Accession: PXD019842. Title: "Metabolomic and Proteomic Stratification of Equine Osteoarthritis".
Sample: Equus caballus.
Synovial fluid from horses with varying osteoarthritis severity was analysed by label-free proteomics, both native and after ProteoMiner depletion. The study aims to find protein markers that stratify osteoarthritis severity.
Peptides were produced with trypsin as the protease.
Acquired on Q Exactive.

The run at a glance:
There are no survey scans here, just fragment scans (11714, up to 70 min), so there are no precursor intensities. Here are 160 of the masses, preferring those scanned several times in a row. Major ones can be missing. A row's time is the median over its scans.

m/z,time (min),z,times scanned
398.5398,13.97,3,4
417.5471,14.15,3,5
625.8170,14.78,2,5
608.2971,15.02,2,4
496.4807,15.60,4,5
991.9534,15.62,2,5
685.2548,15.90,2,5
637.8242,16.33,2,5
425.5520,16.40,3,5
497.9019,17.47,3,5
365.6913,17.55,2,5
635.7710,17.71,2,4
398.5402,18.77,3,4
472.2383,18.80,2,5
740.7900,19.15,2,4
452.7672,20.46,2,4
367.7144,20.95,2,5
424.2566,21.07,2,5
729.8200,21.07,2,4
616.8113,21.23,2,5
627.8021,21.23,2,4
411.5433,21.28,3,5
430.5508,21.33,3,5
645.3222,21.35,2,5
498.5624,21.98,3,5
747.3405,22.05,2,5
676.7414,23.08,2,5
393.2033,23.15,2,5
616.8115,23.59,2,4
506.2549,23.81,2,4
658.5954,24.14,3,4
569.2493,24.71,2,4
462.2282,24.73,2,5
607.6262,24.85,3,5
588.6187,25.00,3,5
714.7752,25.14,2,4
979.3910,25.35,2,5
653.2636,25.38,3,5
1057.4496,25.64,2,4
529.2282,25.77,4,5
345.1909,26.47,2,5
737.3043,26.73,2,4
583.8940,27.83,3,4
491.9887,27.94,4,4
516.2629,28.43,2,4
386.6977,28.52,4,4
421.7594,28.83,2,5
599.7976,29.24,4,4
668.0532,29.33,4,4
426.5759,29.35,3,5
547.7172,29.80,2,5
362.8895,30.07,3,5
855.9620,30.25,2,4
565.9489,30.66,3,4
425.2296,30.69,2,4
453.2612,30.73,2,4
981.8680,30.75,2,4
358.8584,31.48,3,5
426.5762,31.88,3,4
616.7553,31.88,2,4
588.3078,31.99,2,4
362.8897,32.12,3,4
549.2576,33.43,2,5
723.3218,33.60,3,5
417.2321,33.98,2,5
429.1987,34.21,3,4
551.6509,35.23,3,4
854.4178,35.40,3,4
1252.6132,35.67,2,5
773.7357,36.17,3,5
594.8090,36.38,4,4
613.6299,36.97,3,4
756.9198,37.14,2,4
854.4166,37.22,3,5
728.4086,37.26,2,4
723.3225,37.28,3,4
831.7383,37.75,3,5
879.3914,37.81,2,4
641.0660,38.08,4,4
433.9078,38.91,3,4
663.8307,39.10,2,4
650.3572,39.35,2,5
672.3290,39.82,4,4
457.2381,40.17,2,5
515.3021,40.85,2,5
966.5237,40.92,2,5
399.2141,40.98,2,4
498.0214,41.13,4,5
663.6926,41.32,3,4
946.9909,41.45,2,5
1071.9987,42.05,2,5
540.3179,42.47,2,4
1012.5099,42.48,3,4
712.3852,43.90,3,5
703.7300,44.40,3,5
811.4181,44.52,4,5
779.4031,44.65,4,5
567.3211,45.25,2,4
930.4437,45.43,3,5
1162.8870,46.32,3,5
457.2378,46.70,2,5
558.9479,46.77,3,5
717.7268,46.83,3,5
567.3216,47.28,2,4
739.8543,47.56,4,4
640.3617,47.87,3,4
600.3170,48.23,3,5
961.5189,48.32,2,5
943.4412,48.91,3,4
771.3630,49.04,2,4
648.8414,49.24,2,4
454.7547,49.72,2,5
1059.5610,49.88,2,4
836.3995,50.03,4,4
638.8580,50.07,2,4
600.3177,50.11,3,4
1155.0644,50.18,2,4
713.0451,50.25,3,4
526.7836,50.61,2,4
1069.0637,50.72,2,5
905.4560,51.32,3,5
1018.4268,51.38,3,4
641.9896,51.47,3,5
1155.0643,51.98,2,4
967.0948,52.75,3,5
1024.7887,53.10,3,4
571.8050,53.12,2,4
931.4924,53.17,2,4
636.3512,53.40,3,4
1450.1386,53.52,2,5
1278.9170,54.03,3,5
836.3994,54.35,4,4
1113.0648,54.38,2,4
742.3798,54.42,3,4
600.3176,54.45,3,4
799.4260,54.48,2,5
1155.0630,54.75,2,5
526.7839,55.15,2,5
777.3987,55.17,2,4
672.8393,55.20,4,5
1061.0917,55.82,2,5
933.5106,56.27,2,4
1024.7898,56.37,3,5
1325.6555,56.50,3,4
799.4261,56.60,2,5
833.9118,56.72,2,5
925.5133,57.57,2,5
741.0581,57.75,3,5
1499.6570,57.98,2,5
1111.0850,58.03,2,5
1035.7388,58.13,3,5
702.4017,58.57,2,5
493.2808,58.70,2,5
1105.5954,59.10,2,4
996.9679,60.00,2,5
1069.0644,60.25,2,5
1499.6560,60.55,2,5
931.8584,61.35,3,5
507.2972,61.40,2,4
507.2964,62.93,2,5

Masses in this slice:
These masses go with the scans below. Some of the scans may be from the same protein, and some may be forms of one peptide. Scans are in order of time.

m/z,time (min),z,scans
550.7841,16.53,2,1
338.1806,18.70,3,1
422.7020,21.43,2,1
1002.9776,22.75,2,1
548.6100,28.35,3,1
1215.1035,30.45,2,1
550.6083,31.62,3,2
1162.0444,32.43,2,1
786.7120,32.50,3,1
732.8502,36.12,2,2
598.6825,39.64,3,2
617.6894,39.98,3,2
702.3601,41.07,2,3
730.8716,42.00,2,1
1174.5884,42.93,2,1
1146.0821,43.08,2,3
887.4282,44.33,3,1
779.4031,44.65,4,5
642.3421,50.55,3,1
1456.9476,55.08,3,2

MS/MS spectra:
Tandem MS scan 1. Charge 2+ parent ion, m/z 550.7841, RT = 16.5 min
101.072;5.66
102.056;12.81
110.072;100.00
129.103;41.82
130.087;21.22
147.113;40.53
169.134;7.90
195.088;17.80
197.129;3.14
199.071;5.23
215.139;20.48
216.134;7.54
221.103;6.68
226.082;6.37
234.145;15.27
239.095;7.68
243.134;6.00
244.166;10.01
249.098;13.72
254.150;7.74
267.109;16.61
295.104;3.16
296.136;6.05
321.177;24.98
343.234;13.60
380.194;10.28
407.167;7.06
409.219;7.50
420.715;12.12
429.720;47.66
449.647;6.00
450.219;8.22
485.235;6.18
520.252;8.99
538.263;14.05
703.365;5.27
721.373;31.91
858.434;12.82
Top candidate: IEHGTIESSK, secure
Interpreted peaks:
  147.11 y1
  234.15 y2
  321.18 y3
  450.22 y4
  721.37 y7
  858.43 y8
  429.72 y8^2
  243.13 b2
  380.19 b3
  538.26 b5
  129.10 y1-H2O
  130.09 y1-NH3
  216.13 y2-H2O
  703.37 y7-H2O
  420.72 y8-H2O^2
  485.24 y9-H2O^2
  520.25 b5-H2O
  215.14 a2
  195.09 int(HG)
  249.10 int(EH-H2O)
  267.11 int(EH)
  296.14 int(HGT)
  409.22 int(HGTI)
  102.06 imm. E
  110.07 imm. H

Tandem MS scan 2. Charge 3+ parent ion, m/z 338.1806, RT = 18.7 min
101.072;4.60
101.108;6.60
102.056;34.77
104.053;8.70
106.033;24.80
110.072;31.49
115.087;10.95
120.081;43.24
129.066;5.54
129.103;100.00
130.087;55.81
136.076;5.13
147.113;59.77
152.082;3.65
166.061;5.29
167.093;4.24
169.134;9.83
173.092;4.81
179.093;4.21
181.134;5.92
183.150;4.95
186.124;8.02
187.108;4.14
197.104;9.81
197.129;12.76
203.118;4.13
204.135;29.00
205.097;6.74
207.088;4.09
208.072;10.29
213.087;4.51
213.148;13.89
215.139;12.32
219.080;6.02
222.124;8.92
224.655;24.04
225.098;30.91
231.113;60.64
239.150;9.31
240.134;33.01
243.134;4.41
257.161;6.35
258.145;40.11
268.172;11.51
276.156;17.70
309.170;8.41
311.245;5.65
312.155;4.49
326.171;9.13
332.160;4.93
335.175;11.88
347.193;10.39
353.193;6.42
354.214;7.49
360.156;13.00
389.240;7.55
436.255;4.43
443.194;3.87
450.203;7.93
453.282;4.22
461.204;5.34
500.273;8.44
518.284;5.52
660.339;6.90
Top candidate: SHKPLDMGK, secure
Interpreted peaks:
  147.11 y1
  204.14 y2
  335.18 y3
  450.20 y4
  660.34 y6
  309.17 y8^3
  225.10 b2
  353.19 b3
  129.10 y1-H2O
  130.09 y1-NH3
  186.12 y2-H2O
  187.11 y2-NH3
  207.09 b2-H2O
  197.10 a2
  326.17 int(PLD)
  360.16 int(LDM)
  101.11 imm. K
  104.05 imm. M
  110.07 imm. H

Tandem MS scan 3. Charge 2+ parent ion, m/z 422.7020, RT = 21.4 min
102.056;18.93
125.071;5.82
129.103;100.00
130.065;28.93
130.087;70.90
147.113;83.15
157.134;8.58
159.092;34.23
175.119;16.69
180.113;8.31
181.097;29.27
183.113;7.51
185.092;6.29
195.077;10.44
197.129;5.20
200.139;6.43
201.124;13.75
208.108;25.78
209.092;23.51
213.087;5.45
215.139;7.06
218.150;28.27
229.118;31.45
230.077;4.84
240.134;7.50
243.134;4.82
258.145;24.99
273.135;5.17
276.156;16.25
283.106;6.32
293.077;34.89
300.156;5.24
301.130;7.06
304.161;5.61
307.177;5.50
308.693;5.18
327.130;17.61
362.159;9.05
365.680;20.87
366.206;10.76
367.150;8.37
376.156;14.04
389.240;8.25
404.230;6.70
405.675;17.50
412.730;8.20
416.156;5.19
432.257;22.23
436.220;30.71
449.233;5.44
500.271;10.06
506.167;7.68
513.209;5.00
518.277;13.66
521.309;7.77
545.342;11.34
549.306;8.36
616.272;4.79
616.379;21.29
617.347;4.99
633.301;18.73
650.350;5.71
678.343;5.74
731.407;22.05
Top candidate: NPDNWAK, secure
Interpreted peaks:
  147.11 y1
  218.15 y2
  404.23 y3
  518.28 y4
  633.30 y5
  365.68 y6^2
  327.13 b3
  129.10 y1-H2O
  130.09 y1-NH3
  200.14 y2-H2O
  201.12 y2-NH3
  616.27 y5-NH3
  195.08 b2-NH3
  416.16 int(DNW)
  513.21 int(PDNW)
  159.09 imm. W

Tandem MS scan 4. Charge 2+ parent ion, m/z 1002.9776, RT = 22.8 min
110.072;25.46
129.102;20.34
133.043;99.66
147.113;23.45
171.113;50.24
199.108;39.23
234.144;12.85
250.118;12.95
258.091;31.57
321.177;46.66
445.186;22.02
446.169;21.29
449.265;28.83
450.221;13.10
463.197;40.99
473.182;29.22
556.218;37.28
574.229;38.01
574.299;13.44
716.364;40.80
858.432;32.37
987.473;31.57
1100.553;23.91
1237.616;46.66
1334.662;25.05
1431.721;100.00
Relative to scan 1, the neutral mass is about 904.39 Da heavier. The peaks in common include scan 1's y1, y2, y3, y4 and y8.
Top candidate: TPC[Carbamidomethyl]SQPPHIEHGTIESSK, secure
Interpreted peaks:
  147.11 y1
  234.14 y2
  321.18 y3
  450.22 y4
  858.43 y8
  987.47 y9
  1100.55 y10
  1237.62 y11
  1334.66 y12
  1431.72 y13
  716.36 y13^2
  199.11 b2
  446.17 b4
  574.23 b5
  129.10 y1-H2O
  556.22 b5-H2O
  171.11 a2
  258.09 int(PC[Carbamidomethyl])
  473.18 int(PC[Carbamidomethyl]SQ)
  574.30 int(PPHIE)
  110.07 imm. H
  133.04 imm. C(cam)

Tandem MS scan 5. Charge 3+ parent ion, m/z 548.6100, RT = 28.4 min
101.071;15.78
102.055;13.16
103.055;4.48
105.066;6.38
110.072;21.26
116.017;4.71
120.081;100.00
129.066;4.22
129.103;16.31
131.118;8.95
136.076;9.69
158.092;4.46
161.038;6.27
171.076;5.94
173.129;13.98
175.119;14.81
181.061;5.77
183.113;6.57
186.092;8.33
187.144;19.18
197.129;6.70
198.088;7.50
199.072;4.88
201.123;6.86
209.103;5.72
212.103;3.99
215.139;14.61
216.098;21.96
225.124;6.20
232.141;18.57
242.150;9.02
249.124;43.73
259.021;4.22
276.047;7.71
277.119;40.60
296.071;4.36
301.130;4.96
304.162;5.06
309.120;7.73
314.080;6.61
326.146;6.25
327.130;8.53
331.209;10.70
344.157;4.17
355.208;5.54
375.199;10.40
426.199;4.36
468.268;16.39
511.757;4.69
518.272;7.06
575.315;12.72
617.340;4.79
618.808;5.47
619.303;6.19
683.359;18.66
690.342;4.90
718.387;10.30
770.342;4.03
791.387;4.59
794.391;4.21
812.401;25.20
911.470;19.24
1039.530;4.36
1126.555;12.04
Top candidate: FEIQSQVESQHVGR, secure
Interpreted peaks:
  175.12 y1
  232.14 y2
  331.21 y3
  468.27 y4
  683.36 y6
  812.40 y7
  911.47 y8
  1039.53 y9
  1126.56 y10
  277.12 b2
  158.09 y1-NH3
  794.39 y7-H2O
  511.76 y9-NH3^2
  618.81 y11-H2O^2
  619.30 y11-NH3^2
  249.12 a2
  198.09 int(QS-H2O)
  216.10 int(QS)
  242.15 int(IQ)
  326.15 int(QSQ-H2O)
  344.16 int(QSQ)
  101.07 imm. Q
  102.06 imm. E
  110.07 imm. H
  120.08 imm. F
Another precursor seems to contribute: GKGQGTLSVVTVYHAK/3 at m/z 548.98, with y3 355.21, y4 518.27, y5 617.34, y6 718.39

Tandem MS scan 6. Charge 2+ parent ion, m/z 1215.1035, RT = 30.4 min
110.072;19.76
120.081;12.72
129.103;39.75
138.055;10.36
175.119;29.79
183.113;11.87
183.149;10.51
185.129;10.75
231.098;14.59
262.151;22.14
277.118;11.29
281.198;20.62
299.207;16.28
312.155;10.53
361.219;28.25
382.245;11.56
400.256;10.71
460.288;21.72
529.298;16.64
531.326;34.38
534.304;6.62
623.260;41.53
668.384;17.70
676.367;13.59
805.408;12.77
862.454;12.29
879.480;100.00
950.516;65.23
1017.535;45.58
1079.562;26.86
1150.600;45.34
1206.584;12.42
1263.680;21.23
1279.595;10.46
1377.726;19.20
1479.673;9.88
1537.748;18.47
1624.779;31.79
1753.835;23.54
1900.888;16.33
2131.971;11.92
Top candidate: KAVTEFESC[Carbamidomethyl]NLAEAPNHAVVSR, secure
Interpreted peaks:
  175.12 y1
  262.15 y2
  361.22 y3
  460.29 y4
  531.33 y5
  668.38 y6
  879.48 y8
  950.52 y9
  1079.56 y10
  1150.60 y11
  1263.68 y12
  1377.73 y13
  1537.75 y14
  1624.78 y15
  1753.84 y16
  1900.89 y17
  299.21 b3
  400.26 b4
  529.30 b5
  676.37 b6
  805.41 b7
  1279.60 b11
  1479.67 b13
  862.45 y8-NH3
  183.11 b2-NH3
  281.20 b3-H2O
  382.25 b4-H2O
  1206.58 p-NH3^2
  185.13 int(LA)
  231.10 int(TE)
  277.12 int(EF)
  110.07 imm. H
  120.08 imm. F

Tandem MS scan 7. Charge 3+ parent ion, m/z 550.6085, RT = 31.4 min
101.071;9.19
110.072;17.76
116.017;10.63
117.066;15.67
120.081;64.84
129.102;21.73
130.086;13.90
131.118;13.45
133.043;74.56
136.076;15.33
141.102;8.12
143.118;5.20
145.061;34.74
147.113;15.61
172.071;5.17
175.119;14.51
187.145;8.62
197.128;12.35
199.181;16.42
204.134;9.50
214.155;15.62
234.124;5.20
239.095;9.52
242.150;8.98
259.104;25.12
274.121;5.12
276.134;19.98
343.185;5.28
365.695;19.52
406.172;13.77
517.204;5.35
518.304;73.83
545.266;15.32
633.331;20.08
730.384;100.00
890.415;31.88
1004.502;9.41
Top candidate: SGNFQLLC[Carbamidomethyl]PDGTRK[Carbamidomethyl], outside chance or SGNFQLLC[Carbamidomethyl]PD[Carbamidomethyl]GTRK, outside chance
Same sequence; the site is what is uncertain.
Interpreted peaks, taking the likeliest candidate:
  204.13 y1
  518.30 y4
  633.33 y5
  730.38 y6
  365.70 y6^2
  890.42 y7
  145.06 b2
  259.10 b3
  406.17 b4
  517.20 b5-NH3
  117.07 a2
  172.07 int(GN)
  214.16 int(QL-CO)
  242.15 int(QL)
  274.12 int(LC[Carbamidomethyl])
  276.13 int(FQ)
  101.07 imm. Q
  120.08 imm. F
  133.04 imm. C(cam)

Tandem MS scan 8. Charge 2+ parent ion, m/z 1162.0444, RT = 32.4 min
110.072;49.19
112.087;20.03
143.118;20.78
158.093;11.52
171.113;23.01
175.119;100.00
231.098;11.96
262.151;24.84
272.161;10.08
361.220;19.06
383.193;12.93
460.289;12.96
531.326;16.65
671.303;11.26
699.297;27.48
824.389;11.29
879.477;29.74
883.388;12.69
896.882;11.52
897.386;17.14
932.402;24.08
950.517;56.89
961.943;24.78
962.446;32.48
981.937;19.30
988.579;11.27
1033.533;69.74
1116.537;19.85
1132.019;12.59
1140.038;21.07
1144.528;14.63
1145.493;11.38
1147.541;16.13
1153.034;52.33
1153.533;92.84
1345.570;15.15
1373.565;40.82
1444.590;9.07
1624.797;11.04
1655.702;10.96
Relative to scan 6, this peptide measures about 106.12 Da lighter. Shared peaks include that scan's y1, y2, y3, y4, y5, y8, y9 and y15. Moved by the same mass: that scan's b7 to 699.30 (b6 here), b13 to 1373.57 (b12 here).
Top candidate: AVTEFESC[Carbamidomethyl]NLAEAPNHAVVSR with a sodium ion in place of a proton (+21.982 Da) (unlocalised), probable
Interpreted peaks:
  175.12 y1
  262.15 y2
  361.22 y3
  460.29 y4
  531.33 y5
  879.48 y8
  950.52 y9
  1624.80 y15
  171.11 b2
  272.16 b3
  699.30 b6
  1373.57 b12
  1655.70 b15
  896.88 b16^2
  932.40 b17^2
  981.94 b18^2
  158.09 y1-NH3
  143.12 a2
  671.30 a6
  1345.57 a12
  1153.03 p-H2O^2
  1153.53 p-NH3^2
  110.07 imm. H
  112.09 imm. R-NH3
  897.39 b16^2 iso1

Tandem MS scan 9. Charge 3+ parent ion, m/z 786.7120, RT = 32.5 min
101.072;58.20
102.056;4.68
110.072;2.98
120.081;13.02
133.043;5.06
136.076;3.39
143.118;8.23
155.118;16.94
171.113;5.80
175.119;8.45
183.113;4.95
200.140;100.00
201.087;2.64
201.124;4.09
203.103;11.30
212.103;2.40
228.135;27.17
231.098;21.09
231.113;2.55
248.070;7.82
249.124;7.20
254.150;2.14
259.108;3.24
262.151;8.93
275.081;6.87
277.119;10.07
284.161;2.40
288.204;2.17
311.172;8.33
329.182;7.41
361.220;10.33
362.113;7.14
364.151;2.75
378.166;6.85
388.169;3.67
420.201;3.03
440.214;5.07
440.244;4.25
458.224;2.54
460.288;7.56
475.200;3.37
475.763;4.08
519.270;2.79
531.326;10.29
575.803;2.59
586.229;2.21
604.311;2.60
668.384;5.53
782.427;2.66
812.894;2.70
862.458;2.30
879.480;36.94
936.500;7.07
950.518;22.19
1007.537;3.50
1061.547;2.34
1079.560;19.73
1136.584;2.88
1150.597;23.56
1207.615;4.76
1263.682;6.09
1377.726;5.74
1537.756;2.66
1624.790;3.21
Compared with scan 8, the neutral mass is about 35.04 Da heavier. Recurring here: that scan's y1, y2, y3, y4, y5, y8, y9 and y15.
Top candidate: [Carbamidomethyl]-AVTEFESC[Carbamidomethyl]NLAEAPNHAVVSR, favoured
Interpreted peaks:
  175.12 y1
  262.15 y2
  361.22 y3
  460.29 y4
  531.33 y5
  668.38 y6
  782.43 y7
  879.48 y8
  440.24 y8^2
  950.52 y9
  475.76 y9^2
  1079.56 y10
  1150.60 y11
  575.80 y11^2
  1263.68 y12
  1377.73 y13
  1537.76 y14
  1624.79 y15
  812.89 y15^2
  228.14 b2
  329.18 b3
  458.22 b4
  862.46 y8-NH3
  1061.55 y10-H2O
  311.17 b3-H2O
  440.21 b4-H2O
  101.07 a1
  200.14 a2
  143.12 int(AV-CO)
  171.11 int(AV)
  183.11 int(VT-H2O)
  201.09 int(AE)
  201.12 int(VT)
  203.10 int(TE-CO)
  212.10 int(PN)
  231.10 int(TE)
  248.07 int(SC[Carbamidomethyl])
  249.12 int(EF-CO)
  259.11 int(EF-H2O)
  275.08 int(C[Carbamidomethyl]N)
  277.12 int(EF)
  362.11 int(SC[Carbamidomethyl]N)
  364.15 int(FES)
  378.17 int(TEF)
  420.20 int(APNH)
  475.20 int(SC[Carbamidomethyl]NL)
  519.27 int(PNHAV)
  102.06 imm. E
  110.07 imm. H
  120.08 imm. F
  133.04 imm. C(cam)

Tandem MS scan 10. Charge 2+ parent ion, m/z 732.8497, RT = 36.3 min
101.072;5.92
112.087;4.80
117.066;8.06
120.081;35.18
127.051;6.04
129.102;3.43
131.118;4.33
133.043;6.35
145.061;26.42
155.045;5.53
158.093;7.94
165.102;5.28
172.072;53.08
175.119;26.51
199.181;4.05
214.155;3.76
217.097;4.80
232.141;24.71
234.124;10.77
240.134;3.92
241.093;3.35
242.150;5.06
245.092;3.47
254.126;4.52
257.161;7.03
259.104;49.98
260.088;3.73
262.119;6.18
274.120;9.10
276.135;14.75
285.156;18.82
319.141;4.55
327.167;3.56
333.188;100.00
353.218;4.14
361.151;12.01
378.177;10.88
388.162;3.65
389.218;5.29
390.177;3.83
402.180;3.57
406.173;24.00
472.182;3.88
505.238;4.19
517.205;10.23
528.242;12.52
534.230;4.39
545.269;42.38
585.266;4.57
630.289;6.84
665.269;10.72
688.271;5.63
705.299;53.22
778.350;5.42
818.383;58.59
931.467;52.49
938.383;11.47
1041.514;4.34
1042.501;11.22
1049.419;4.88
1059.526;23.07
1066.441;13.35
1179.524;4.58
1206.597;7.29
Top candidate: SGNFQLLC[Carbamidomethyl]PDGTR, secure
Interpreted peaks:
  175.12 y1
  333.19 y3
  545.27 y5
  705.30 y6
  818.38 y7
  931.47 y8
  1059.53 y9
  1206.60 y10
  145.06 b2
  259.10 b3
  406.17 b4
  534.23 b5
  158.09 y1-NH3
  528.24 y5-NH3
  688.27 y6-NH3
  1041.51 y9-H2O
  1042.50 y9-NH3
  127.05 b2-H2O
  241.09 b3-H2O
  388.16 b4-H2O
  517.21 b5-NH3
  630.29 b6-NH3
  117.07 a2
  378.18 a4
  172.07 int(GN)
  214.16 int(QL-CO)
  234.12 int(NF-CO)
  242.15 int(QL)
  262.12 int(NF)
  274.12 int(LC[Carbamidomethyl])
  276.14 int(FQ)
  319.14 int(GNF)
  389.22 int(FQL)
  390.18 int(NFQ)
  101.07 imm. Q
  112.09 imm. R-NH3
  120.08 imm. F
  133.04 imm. C(cam)

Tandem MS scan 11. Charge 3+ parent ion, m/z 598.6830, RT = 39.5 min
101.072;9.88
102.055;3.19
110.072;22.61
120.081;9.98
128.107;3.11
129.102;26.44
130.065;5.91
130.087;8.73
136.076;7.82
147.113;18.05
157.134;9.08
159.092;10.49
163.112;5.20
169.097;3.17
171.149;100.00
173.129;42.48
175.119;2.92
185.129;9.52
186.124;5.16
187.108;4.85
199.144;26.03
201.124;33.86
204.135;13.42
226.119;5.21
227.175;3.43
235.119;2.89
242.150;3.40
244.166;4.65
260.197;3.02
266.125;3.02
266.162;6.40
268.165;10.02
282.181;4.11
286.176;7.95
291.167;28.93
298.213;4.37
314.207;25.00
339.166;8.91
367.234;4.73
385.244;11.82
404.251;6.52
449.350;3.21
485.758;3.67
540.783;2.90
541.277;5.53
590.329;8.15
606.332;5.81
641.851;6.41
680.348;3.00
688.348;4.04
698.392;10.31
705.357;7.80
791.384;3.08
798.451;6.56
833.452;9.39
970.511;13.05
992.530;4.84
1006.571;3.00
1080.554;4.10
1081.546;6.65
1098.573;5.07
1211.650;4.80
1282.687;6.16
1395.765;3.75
Top candidate: VVSILAIQHKDWLSGK, secure
Interpreted peaks:
  147.11 y1
  204.14 y2
  291.17 y3
  404.25 y4
  590.33 y5
  705.36 y6
  833.45 y7
  970.51 y8
  485.76 y8^2
  1098.57 y9
  1211.65 y10
  606.33 y10^2
  1282.69 y11
  641.85 y11^2
  1395.77 y12
  698.39 y12^2
  798.45 y14^2
  199.14 b2
  286.18 b3
  129.10 y1-H2O
  130.09 y1-NH3
  186.12 y2-H2O
  187.11 y2-NH3
  1080.55 y9-H2O
  1081.55 y9-NH3
  540.78 y9-H2O^2
  541.28 y9-NH3^2
  268.17 b3-H2O
  171.15 a2
  157.13 int(LA-CO)
  173.13 int(SI-CO)
  185.13 int(LA)
  201.12 int(SI)
  227.18 int(IL)
  242.15 int(IQ)
  266.13 int(QH)
  266.16 int(HK)
  298.21 int(ILA)
  314.21 int(SIL)
  385.24 int(SILA)
  101.07 imm. Q
  110.07 imm. H
  159.09 imm. W

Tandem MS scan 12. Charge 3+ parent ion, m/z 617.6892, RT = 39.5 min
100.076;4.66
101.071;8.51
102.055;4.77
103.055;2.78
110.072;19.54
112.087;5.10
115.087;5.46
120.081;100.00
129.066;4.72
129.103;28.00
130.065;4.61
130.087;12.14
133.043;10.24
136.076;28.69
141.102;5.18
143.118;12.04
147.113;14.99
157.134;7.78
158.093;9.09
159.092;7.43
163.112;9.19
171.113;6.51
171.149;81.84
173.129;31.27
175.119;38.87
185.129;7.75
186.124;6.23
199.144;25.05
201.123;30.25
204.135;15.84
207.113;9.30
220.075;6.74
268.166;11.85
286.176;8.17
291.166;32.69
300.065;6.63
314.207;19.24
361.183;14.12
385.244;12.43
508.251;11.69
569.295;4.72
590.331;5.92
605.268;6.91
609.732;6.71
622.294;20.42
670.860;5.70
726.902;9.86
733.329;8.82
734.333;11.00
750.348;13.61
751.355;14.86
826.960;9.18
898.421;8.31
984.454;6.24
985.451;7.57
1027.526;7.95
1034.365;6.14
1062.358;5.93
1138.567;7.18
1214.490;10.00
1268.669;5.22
Top candidate: VVSILAIQH[Carbamidomethyl]KDWLSGK, uncertain or VVSILAIQHK[Carbamidomethyl]DWLSGK, outside chance or VVSILAIQHKD[Carbamidomethyl]WLSGK, outside chance
Same sequence; the site is what is uncertain.
Interpreted peaks, taking the likeliest candidate:
  147.11 y1
  204.14 y2
  291.17 y3
  590.33 y5
  1027.53 y8
  1268.67 y10
  726.90 y12^2
  826.96 y14^2
  199.14 b2
  286.18 b3
  129.10 y1-H2O
  130.09 y1-NH3
  186.12 y2-H2O
  1138.57 y9-NH3
  569.30 y9-H2O^2
  268.17 b3-H2O
  171.15 a2
  314.21 int(SIL)
  385.24 int(SILA)
  101.07 imm. Q
  110.07 imm. H
  159.09 imm. W

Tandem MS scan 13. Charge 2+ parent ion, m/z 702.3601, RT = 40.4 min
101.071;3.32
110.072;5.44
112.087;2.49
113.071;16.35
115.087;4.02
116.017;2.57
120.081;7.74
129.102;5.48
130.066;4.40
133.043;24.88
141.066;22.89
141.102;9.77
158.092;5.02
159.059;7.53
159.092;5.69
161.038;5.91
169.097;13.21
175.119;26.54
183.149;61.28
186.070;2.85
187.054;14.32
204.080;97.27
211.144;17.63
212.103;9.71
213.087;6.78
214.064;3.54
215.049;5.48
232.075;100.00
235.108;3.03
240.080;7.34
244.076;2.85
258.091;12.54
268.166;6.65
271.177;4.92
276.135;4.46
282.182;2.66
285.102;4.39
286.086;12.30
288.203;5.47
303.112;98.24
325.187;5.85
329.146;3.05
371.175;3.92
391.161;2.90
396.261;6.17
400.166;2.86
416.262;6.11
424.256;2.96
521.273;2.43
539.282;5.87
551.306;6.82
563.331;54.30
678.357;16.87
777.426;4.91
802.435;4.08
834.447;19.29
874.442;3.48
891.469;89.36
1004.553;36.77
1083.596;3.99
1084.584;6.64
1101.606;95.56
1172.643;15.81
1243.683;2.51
Top candidate: C[Carbamidomethyl]AAPLGGVDFQLR, secure
Interpreted peaks:
  175.12 y1
  288.20 y2
  416.26 y3
  563.33 y4
  678.36 y5
  777.43 y6
  834.45 y7
  891.47 y8
  1004.55 y9
  1101.61 y10
  551.31 y10^2
  1172.64 y11
  1243.68 y12
  232.08 b2
  303.11 b3
  400.17 b4
  158.09 y1-NH3
  271.18 y2-NH3
  874.44 y8-NH3
  1083.60 y10-H2O
  1084.58 y10-NH3
  214.06 b2-H2O
  285.10 b3-H2O
  133.04 a1
  204.08 a2
  141.10 int(AP-CO)
  169.10 int(AP)
  183.15 int(PL-CO)
  211.14 int(PL)
  268.17 int(PLG)
  276.14 int(FQ)
  282.18 int(APL)
  325.19 int(PLGG)
  329.15 int(GGVD)
  391.16 int(DFQ)
  424.26 int(PLGGV)
  539.28 int(PLGGVD)
  101.07 imm. Q
  112.09 imm. R-NH3
  120.08 imm. F

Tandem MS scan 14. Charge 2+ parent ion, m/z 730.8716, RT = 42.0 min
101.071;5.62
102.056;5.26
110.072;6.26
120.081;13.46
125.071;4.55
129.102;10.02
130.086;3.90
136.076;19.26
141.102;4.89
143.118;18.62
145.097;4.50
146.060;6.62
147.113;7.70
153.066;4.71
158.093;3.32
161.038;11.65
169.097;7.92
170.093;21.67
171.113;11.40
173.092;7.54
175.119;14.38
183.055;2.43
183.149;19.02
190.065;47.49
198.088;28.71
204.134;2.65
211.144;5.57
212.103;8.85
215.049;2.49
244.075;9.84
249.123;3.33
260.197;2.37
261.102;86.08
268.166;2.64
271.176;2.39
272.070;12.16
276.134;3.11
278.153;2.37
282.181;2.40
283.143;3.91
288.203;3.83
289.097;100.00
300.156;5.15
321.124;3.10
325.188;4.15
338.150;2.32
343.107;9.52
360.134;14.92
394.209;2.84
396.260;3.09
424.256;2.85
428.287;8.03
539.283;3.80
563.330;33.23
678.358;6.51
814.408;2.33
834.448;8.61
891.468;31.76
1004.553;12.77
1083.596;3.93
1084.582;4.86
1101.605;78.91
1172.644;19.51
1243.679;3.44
Top candidate: unassigned

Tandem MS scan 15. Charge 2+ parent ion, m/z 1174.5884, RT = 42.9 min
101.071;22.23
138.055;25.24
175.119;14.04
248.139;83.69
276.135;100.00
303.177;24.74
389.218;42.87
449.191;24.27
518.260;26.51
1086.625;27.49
Top candidate: [Carbamidomethyl]-AFLEVNEEGSEAAASTAVVIAGR, uncertain
Interpreted peaks:
  175.12 y1
  303.18 y3
  1086.63 y12
  276.14 b2
  389.22 b3
  518.26 b4
  101.07 a1
  248.14 a2

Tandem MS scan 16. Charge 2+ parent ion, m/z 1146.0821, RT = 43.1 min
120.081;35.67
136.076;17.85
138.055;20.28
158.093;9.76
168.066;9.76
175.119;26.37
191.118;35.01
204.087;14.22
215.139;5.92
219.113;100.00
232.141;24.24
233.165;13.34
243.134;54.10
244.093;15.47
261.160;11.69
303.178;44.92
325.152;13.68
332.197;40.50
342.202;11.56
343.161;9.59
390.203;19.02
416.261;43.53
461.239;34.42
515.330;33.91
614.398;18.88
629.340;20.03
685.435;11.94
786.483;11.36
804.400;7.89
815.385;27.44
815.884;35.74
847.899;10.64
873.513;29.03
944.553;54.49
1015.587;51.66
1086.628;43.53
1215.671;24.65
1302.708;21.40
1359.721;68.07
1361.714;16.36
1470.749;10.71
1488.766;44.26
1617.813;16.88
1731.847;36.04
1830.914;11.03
Top candidate: AFLEVNEEGSEAAASTAVVIAGR, secure
Interpreted peaks:
  175.12 y1
  232.14 y2
  303.18 y3
  416.26 y4
  515.33 y5
  614.40 y6
  685.44 y7
  786.48 y8
  873.51 y9
  944.55 y10
  1015.59 y11
  1086.63 y12
  1215.67 y13
  1302.71 y14
  1359.72 y15
  1488.77 y16
  1617.81 y17
  1731.85 y18
  1830.91 y19
  219.11 b2
  332.20 b3
  461.24 b4
  158.09 y1-NH3
  1470.75 y16-H2O
  191.12 a2
  215.14 int(LE-CO)
  233.17 int(FL-CO)
  243.13 int(LE)
  244.09 int(NE)
  261.16 int(FL)
  325.15 int(EVN-H2O)
  342.20 int(LEV)
  343.16 int(EVN)
  390.20 int(FLE)
  120.08 imm. F

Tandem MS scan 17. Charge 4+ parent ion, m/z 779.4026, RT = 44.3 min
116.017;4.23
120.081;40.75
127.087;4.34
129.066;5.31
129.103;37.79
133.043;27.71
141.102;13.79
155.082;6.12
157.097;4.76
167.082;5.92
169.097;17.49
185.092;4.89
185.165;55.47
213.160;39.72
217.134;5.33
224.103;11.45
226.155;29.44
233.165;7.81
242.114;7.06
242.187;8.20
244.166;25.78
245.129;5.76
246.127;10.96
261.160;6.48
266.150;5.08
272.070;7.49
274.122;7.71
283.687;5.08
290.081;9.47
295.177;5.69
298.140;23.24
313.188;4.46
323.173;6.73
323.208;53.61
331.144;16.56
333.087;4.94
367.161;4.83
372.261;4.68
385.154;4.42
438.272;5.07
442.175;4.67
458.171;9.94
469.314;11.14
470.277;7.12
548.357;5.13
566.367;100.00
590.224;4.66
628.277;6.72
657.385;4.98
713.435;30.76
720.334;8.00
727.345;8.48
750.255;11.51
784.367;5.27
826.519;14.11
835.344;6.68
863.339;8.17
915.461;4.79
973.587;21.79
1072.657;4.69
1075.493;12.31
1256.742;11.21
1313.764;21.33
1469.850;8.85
Top candidate: IVIKEC[Carbamidomethyl]N[Deamidated]GC[Carbamidomethyl]PAEC[Carbamidomethyl]LGVGPSVFIFPPKPK, probable
Interpreted peaks:
  244.17 y2
  372.26 y3
  469.31 y4
  566.37 y5
  283.69 y5^2
  713.44 y6
  826.52 y7
  973.59 y8
  1072.66 y9
  1256.74 y11
  1313.76 y12
  657.39 y12^2
  1469.85 y14
  213.16 b2
  915.46 b8
  1075.49 b9
  129.10 y1-H2O
  226.16 y2-H2O
  185.17 a2
  127.09 int(GP-CO)
  141.10 int(PA-CO)
  155.08 int(GP)
  157.10 int(GV)
  167.08 int(PS-H2O)
  169.10 int(PA)
  185.09 int(PS)
  217.13 int(FP-CO)
  224.10 int(GPS-H2O)
  233.17 int(FI-CO)
  242.11 int(GPS)
  242.19 int(IK)
  245.13 int(FP)
  246.13 int(C[Carbamidomethyl]L-CO)
  261.16 int(FI)
  272.07 int(EC[Carbamidomethyl]-H2O)
  274.12 int(C[Carbamidomethyl]L)
  290.08 int(EC[Carbamidomethyl])
  298.14 int(PAE)
  323.21 int(PPK)
  331.14 int(C[Carbamidomethyl]LG)
  333.09 int(C[Carbamidomethyl]N[Deamidated]G)
  458.17 int(C[Carbamidomethyl]PAE)
  470.28 int(FPPK)
  628.28 int(PAEC[Carbamidomethyl]LG)
  120.08 imm. F
  133.04 imm. C(cam)

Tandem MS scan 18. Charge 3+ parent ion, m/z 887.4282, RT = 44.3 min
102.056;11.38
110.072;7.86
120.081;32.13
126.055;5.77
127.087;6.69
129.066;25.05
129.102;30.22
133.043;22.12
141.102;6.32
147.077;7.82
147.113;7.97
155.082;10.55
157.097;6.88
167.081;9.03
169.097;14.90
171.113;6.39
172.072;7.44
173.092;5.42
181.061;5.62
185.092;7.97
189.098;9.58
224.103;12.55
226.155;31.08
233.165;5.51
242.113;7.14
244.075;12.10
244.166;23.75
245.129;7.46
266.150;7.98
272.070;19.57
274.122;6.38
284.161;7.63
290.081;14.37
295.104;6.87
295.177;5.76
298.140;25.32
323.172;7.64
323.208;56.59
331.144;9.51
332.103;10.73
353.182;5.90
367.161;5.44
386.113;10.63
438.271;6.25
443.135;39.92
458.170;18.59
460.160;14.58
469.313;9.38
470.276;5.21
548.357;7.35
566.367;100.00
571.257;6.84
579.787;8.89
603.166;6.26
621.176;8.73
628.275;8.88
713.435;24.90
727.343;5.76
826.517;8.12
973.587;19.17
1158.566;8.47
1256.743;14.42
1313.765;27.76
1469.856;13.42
Relative to scan 17, this peptide measures about 454.32 Da lighter. Recurring here: scan 17's y4, y5, y6, y7, y8, y11, y12 and y14. Moved by the same mass: that scan's b9 to 621.18 (b5 here).
Top candidate: EC[Carbamidomethyl]NGC[Carbamidomethyl]PAEC[Carbamidomethyl]LGVGPSVFIFPPKPK, secure
Interpreted peaks:
  147.11 y1
  244.17 y2
  469.31 y4
  566.37 y5
  713.44 y6
  826.52 y7
  973.59 y8
  1256.74 y11
  1313.77 y12
  1469.86 y14
  290.08 b2
  621.18 b5
  129.10 y1-H2O
  226.16 y2-H2O
  272.07 b2-H2O
  386.11 b3-H2O
  443.14 b4-H2O
  603.17 b5-H2O
  102.06 a1
  127.09 int(GP-CO)
  141.10 int(PA-CO)
  155.08 int(GP)
  157.10 int(GV)
  167.08 int(PS-H2O)
  169.10 int(PA)
  171.11 int(LG)
  172.07 int(NG)
  185.09 int(PS)
  224.10 int(GPS-H2O)
  242.11 int(GPS)
  245.13 int(FP)
  266.15 int(PSV-H2O)
  274.12 int(C[Carbamidomethyl]L)
  284.16 int(PSV)
  298.14 int(PAE)
  323.21 int(PPK)
  331.14 int(C[Carbamidomethyl]LG)
  332.10 int(C[Carbamidomethyl]NG)
  458.17 int(C[Carbamidomethyl]PAE)
  470.28 int(FPPK)
  571.26 int(PAEC[Carbamidomethyl]L)
  628.28 int(PAEC[Carbamidomethyl]LG)
  120.08 imm. F
  133.04 imm. C(cam)

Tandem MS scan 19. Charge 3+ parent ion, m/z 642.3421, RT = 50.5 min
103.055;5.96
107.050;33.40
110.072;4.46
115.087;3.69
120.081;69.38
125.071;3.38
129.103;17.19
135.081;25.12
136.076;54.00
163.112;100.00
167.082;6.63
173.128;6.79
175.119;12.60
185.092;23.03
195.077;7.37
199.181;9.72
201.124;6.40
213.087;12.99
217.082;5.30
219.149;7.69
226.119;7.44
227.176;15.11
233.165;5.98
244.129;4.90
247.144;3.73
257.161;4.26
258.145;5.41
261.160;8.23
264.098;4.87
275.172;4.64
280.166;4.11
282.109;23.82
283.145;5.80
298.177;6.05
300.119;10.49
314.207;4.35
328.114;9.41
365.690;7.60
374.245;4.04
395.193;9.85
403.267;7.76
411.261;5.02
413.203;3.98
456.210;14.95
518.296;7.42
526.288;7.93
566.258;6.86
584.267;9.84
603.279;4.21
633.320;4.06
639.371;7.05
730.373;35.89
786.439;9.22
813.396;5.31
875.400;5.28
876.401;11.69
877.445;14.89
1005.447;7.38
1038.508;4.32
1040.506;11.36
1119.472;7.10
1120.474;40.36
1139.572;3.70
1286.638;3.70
Top candidate: DPSIILFVYFPDDKQK, secure
Interpreted peaks:
  275.17 y2
  403.27 y3
  518.30 y4
  633.32 y5
  730.37 y6
  365.69 y6^2
  877.45 y7
  1040.51 y8
  1139.57 y9
  1286.64 y10
  213.09 b2
  300.12 b3
  413.20 b4
  526.29 b5
  639.37 b6
  786.44 b7
  129.10 y1-H2O
  257.16 y2-H2O
  258.15 y2-NH3
  195.08 b2-H2O
  282.11 b3-H2O
  395.19 b4-H2O
  185.09 a2
  173.13 int(SI-CO)
  199.18 int(II-CO)
  201.12 int(SI)
  219.15 int(FV-CO)
  227.18 int(II)
  233.17 int(LF-CO)
  244.13 int(DK)
  247.14 int(FV)
  261.16 int(LF)
  280.17 int(PSI-H2O)
  298.18 int(PSI)
  314.21 int(SII)
  328.11 int(PDD)
  374.25 int(ILF)
  411.26 int(PSII)
  456.21 int(PDDK)
  584.27 int(PDDKQ)
  120.08 imm. F
  136.08 imm. Y

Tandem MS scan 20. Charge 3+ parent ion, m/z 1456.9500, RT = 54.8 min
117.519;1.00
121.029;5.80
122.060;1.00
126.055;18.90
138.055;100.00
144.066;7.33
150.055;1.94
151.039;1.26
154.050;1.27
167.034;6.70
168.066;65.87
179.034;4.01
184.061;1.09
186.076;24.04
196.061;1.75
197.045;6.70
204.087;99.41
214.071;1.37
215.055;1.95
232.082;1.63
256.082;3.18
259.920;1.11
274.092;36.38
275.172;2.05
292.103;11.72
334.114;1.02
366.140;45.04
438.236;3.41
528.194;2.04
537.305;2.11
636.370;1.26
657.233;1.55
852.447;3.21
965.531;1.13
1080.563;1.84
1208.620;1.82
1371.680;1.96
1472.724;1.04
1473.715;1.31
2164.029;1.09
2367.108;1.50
Top candidate: SITFN[Glycan:HexNAc4Hex5NeuAc2]ETYQDISEVVYGAK, probable
Interpreted peaks:
  275.17 y3
  438.24 y4
  537.31 y5
  636.37 y6
  852.45 y8
  965.53 y9
  1080.56 y10
  1208.62 y11
  1371.68 y12
  1472.72 y13
  138.06 HexNAc fragment
  144.07 HexNAc fragment
  168.07 HexNAc-2H2O
  186.08 HexNAc-H2O
  204.09 HexNAc
  274.09 NeuAc-H2O
  292.10 NeuAc
  366.14 HexHexNAc
  528.19 Hex2HexNAc
  657.23 HexHexNAcNeuAc
  2164.03 Y0
  2367.11 Y1

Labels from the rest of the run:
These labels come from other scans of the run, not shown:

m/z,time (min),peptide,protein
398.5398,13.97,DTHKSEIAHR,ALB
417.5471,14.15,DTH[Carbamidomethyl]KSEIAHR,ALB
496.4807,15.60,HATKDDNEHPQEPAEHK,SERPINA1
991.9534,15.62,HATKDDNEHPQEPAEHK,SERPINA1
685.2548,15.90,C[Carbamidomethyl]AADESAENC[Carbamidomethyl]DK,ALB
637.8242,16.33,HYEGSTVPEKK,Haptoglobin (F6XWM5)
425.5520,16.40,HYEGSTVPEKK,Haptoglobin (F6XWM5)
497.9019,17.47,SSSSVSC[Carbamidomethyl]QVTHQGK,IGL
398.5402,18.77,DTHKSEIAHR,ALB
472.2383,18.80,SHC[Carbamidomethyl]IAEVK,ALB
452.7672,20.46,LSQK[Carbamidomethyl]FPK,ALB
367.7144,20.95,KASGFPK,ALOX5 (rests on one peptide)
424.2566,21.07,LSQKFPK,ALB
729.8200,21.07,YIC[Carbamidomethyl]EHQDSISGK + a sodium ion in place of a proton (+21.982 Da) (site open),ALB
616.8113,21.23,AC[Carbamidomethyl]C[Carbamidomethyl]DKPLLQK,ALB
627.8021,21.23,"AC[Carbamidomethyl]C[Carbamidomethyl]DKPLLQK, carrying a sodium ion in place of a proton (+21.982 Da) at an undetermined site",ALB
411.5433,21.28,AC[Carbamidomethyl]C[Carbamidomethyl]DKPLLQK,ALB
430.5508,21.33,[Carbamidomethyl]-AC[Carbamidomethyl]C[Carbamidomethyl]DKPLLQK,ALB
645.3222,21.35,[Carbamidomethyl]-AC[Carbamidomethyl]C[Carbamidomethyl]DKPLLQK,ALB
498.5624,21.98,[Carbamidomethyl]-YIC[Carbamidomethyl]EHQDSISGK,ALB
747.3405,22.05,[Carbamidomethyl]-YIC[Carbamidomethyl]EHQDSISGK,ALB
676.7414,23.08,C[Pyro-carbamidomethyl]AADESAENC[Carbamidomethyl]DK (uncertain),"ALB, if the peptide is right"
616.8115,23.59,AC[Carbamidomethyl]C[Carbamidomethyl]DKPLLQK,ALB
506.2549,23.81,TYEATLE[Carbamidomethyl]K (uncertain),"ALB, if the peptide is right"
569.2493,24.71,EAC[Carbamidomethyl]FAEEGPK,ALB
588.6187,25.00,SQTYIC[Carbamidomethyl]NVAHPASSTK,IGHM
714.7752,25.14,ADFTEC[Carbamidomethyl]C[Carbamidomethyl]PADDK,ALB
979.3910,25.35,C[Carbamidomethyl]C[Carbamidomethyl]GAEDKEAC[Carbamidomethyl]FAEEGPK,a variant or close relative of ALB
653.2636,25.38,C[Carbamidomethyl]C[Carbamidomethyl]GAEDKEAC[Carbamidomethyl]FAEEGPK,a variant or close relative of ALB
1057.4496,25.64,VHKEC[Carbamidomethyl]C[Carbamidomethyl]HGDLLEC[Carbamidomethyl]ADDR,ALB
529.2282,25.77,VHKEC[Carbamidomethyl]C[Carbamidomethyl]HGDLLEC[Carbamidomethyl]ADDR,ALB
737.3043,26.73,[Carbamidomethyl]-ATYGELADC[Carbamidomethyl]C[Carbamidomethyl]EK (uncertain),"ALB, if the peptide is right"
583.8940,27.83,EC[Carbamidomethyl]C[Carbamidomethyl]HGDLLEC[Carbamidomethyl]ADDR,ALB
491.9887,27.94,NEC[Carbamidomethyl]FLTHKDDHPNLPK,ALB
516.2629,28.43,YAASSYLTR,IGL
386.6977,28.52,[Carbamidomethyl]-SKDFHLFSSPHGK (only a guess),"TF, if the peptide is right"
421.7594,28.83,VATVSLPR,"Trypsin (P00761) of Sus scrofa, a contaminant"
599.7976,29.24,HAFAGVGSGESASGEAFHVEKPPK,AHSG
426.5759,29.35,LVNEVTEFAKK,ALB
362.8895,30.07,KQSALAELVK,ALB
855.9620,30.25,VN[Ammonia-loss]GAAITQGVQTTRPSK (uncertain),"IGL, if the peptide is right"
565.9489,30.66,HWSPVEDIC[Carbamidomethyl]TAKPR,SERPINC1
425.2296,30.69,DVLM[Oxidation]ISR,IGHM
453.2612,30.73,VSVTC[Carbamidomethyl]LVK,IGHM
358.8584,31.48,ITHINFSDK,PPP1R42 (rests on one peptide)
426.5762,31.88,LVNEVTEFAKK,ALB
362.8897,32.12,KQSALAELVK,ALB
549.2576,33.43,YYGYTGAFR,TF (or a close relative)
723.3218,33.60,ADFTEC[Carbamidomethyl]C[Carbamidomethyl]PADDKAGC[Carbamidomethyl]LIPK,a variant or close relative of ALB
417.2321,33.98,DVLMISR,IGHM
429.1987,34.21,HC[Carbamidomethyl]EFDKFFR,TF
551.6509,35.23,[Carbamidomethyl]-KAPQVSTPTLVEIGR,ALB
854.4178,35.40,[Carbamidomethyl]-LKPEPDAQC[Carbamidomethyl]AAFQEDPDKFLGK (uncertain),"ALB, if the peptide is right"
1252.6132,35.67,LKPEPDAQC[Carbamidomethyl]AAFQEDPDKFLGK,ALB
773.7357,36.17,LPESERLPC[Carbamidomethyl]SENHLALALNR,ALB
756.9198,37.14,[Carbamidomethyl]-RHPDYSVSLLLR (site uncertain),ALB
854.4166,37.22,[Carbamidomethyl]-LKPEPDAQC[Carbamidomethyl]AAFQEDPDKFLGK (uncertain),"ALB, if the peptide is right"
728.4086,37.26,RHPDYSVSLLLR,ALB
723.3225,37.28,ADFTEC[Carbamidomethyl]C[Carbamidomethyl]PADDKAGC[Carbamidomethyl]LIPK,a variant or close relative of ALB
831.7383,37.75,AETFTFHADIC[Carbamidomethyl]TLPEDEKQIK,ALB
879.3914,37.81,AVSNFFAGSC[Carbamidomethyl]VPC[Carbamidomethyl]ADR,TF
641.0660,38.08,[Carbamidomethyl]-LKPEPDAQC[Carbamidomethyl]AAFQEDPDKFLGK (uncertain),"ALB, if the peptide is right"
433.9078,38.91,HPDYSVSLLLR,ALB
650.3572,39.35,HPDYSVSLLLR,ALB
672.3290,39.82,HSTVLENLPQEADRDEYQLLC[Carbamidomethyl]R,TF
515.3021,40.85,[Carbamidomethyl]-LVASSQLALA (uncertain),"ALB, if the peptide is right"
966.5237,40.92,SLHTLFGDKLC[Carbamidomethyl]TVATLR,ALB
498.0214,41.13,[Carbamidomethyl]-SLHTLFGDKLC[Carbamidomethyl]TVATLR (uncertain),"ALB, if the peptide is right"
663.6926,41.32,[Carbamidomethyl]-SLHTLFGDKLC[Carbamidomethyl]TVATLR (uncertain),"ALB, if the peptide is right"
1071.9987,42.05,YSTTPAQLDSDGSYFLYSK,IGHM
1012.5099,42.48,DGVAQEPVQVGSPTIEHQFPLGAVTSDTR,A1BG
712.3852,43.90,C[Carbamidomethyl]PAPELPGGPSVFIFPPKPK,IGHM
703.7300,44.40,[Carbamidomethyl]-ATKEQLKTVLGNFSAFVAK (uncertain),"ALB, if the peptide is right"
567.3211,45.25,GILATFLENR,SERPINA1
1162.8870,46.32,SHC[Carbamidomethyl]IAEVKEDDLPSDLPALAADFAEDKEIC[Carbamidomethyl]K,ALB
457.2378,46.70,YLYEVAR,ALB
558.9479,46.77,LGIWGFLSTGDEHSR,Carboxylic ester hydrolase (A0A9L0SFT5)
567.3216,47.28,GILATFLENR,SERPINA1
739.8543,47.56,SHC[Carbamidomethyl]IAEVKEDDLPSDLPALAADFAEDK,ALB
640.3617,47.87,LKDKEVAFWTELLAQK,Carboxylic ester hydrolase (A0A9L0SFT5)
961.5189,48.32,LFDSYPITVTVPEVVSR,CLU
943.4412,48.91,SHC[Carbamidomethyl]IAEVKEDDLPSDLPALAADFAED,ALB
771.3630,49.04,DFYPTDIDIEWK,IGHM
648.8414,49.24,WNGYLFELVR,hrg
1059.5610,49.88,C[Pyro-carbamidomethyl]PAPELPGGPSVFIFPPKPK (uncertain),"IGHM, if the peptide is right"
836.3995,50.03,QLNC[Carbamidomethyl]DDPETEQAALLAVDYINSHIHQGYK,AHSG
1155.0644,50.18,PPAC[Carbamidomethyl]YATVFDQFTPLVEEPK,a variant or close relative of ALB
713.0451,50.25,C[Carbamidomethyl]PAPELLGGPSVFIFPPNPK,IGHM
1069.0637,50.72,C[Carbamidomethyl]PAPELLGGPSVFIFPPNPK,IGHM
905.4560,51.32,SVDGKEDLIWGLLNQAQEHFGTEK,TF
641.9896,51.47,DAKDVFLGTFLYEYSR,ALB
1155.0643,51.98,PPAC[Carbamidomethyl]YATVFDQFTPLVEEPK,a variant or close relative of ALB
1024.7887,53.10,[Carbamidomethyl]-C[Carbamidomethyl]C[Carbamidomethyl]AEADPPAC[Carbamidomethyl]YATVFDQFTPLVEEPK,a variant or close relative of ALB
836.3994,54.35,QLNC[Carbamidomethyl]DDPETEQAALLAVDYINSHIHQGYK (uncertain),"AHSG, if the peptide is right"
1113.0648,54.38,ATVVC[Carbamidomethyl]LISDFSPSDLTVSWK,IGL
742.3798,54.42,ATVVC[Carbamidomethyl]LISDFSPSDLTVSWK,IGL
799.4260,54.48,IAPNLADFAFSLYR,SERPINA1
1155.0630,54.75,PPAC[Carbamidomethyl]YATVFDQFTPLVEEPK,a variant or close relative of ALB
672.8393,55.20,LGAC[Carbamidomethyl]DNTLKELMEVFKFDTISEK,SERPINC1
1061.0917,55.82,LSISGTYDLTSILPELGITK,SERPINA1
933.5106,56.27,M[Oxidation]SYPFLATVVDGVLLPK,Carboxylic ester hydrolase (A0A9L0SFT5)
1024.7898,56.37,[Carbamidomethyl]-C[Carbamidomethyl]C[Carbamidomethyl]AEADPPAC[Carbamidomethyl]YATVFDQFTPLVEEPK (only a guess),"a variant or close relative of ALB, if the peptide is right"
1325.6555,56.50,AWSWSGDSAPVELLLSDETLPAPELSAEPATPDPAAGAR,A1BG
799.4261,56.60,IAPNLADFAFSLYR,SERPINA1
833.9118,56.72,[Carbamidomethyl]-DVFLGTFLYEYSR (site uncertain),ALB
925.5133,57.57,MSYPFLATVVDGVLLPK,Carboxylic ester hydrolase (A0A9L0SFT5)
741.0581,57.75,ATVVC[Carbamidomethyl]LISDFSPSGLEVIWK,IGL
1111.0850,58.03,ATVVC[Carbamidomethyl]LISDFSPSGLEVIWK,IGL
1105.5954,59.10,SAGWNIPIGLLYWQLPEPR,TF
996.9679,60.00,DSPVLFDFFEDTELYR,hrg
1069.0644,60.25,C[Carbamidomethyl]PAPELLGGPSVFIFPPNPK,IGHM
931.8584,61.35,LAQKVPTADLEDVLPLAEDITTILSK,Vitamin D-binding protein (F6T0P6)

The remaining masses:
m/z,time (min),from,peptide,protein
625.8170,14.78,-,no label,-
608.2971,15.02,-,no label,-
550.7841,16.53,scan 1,IEHGTIESSK,CFH
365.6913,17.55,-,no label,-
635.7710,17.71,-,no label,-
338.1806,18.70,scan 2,SHKPLDMGK,C4a anaphylatoxin (A0A9L0R7H5)
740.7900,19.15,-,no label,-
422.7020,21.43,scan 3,NPDNWAK,Transferrin (O97973)
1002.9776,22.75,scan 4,TPC[Carbamidomethyl]SQPPHIEHGTIESSK,CFH
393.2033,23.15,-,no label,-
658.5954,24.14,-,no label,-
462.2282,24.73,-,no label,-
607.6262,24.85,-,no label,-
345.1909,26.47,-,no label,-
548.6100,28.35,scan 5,FEIQSQVESQHVGR,APOB
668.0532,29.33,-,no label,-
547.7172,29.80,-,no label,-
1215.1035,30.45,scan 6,KAVTEFESC[Carbamidomethyl]NLAEAPNHAVVSR,Transferrin (O97973)
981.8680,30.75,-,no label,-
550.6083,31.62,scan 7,SGNFQLLC[Carbamidomethyl]PDGTRK[Carbamidomethyl] (only a guess),"Transferrin (O97973), if the peptide is right"
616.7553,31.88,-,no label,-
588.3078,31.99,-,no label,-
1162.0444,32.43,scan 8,AVTEFESC[Carbamidomethyl]NLAEAPNHAVVSR with a sodium ion in place of a proton (+21.982 Da); the site is not settled,Transferrin (O97973)
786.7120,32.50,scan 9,[Carbamidomethyl]-AVTEFESC[Carbamidomethyl]NLAEAPNHAVVSR (uncertain),"Transferrin (O97973), if the peptide is right"
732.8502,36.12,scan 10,SGNFQLLC[Carbamidomethyl]PDGTR,Transferrin (O97973)
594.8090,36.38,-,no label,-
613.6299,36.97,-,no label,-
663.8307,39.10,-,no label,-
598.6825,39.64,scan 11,VVSILAIQHKDWLSGK,IGHM
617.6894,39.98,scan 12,VVSILAIQH[Carbamidomethyl]KDWLSGK (only a guess),"IGHM, if the peptide is right"
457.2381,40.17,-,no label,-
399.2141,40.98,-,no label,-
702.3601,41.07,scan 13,C[Carbamidomethyl]AAPLGGVDFQLR,A1BG
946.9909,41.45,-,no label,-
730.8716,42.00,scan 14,no label,-
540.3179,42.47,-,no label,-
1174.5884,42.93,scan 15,[Carbamidomethyl]-AFLEVNEEGSEAAASTAVVIAGR (only a guess),"SERPINC1, if the peptide is right"
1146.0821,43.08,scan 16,AFLEVNEEGSEAAASTAVVIAGR,SERPINC1
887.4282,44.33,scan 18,EC[Carbamidomethyl]NGC[Carbamidomethyl]PAEC[Carbamidomethyl]LGVGPSVFIFPPKPK,IGHM
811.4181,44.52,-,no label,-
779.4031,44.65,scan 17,IVIKEC[Carbamidomethyl]N[Deamidated]GC[Carbamidomethyl]PAEC[Carbamidomethyl]LGVGPSVFIFPPKPK,IGHM
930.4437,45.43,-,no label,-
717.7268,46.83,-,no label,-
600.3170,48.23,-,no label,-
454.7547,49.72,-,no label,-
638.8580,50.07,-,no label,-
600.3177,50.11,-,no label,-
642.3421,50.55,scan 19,DPSIILFVYFPDDKQK,Lipocalin/cytosolic fatty-acid binding domain-containing protein (A0A9L0RPN5)
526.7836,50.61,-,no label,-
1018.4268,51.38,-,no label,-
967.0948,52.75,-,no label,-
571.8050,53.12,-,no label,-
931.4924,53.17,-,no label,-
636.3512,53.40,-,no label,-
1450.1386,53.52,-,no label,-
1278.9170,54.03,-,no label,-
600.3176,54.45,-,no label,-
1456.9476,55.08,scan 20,SITFN[Glycan:HexNAc4Hex5NeuAc2]ETYQDISEVVYGAK,SERPINC1
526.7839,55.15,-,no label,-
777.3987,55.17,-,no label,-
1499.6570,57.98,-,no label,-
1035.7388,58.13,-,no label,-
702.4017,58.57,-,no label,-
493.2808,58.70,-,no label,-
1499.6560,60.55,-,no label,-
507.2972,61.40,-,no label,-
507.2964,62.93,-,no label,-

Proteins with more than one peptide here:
- Scans 1 and 4: 2 peptides of Complement factor H (CFH, F7E3H8). These scans cover residues 874-891 of its 1192 residues.
- Scans 3, 6, 8 and 10: 4 peptides of Transferrin (O97973). These scans cover residues 2-8 and 12-46 of its 61 residues. Scans 7 and 9 may belong here too.
- Scans 11, 17 and 18: 3 peptides of Immunoglobulin heavy constant mu (IGHM, A0A5F5PLA4). These scans cover residues 228-255 and 309-324 of its 525 residues. Scan 12 may belong here too.
- Scans 16 and 20: 2 peptides of Antithrombin-III (SERPINC1, A0A9L0S3J2). These scans cover residues 245-263 and 465-487 of its 524 residues. Scan 15 may belong here too.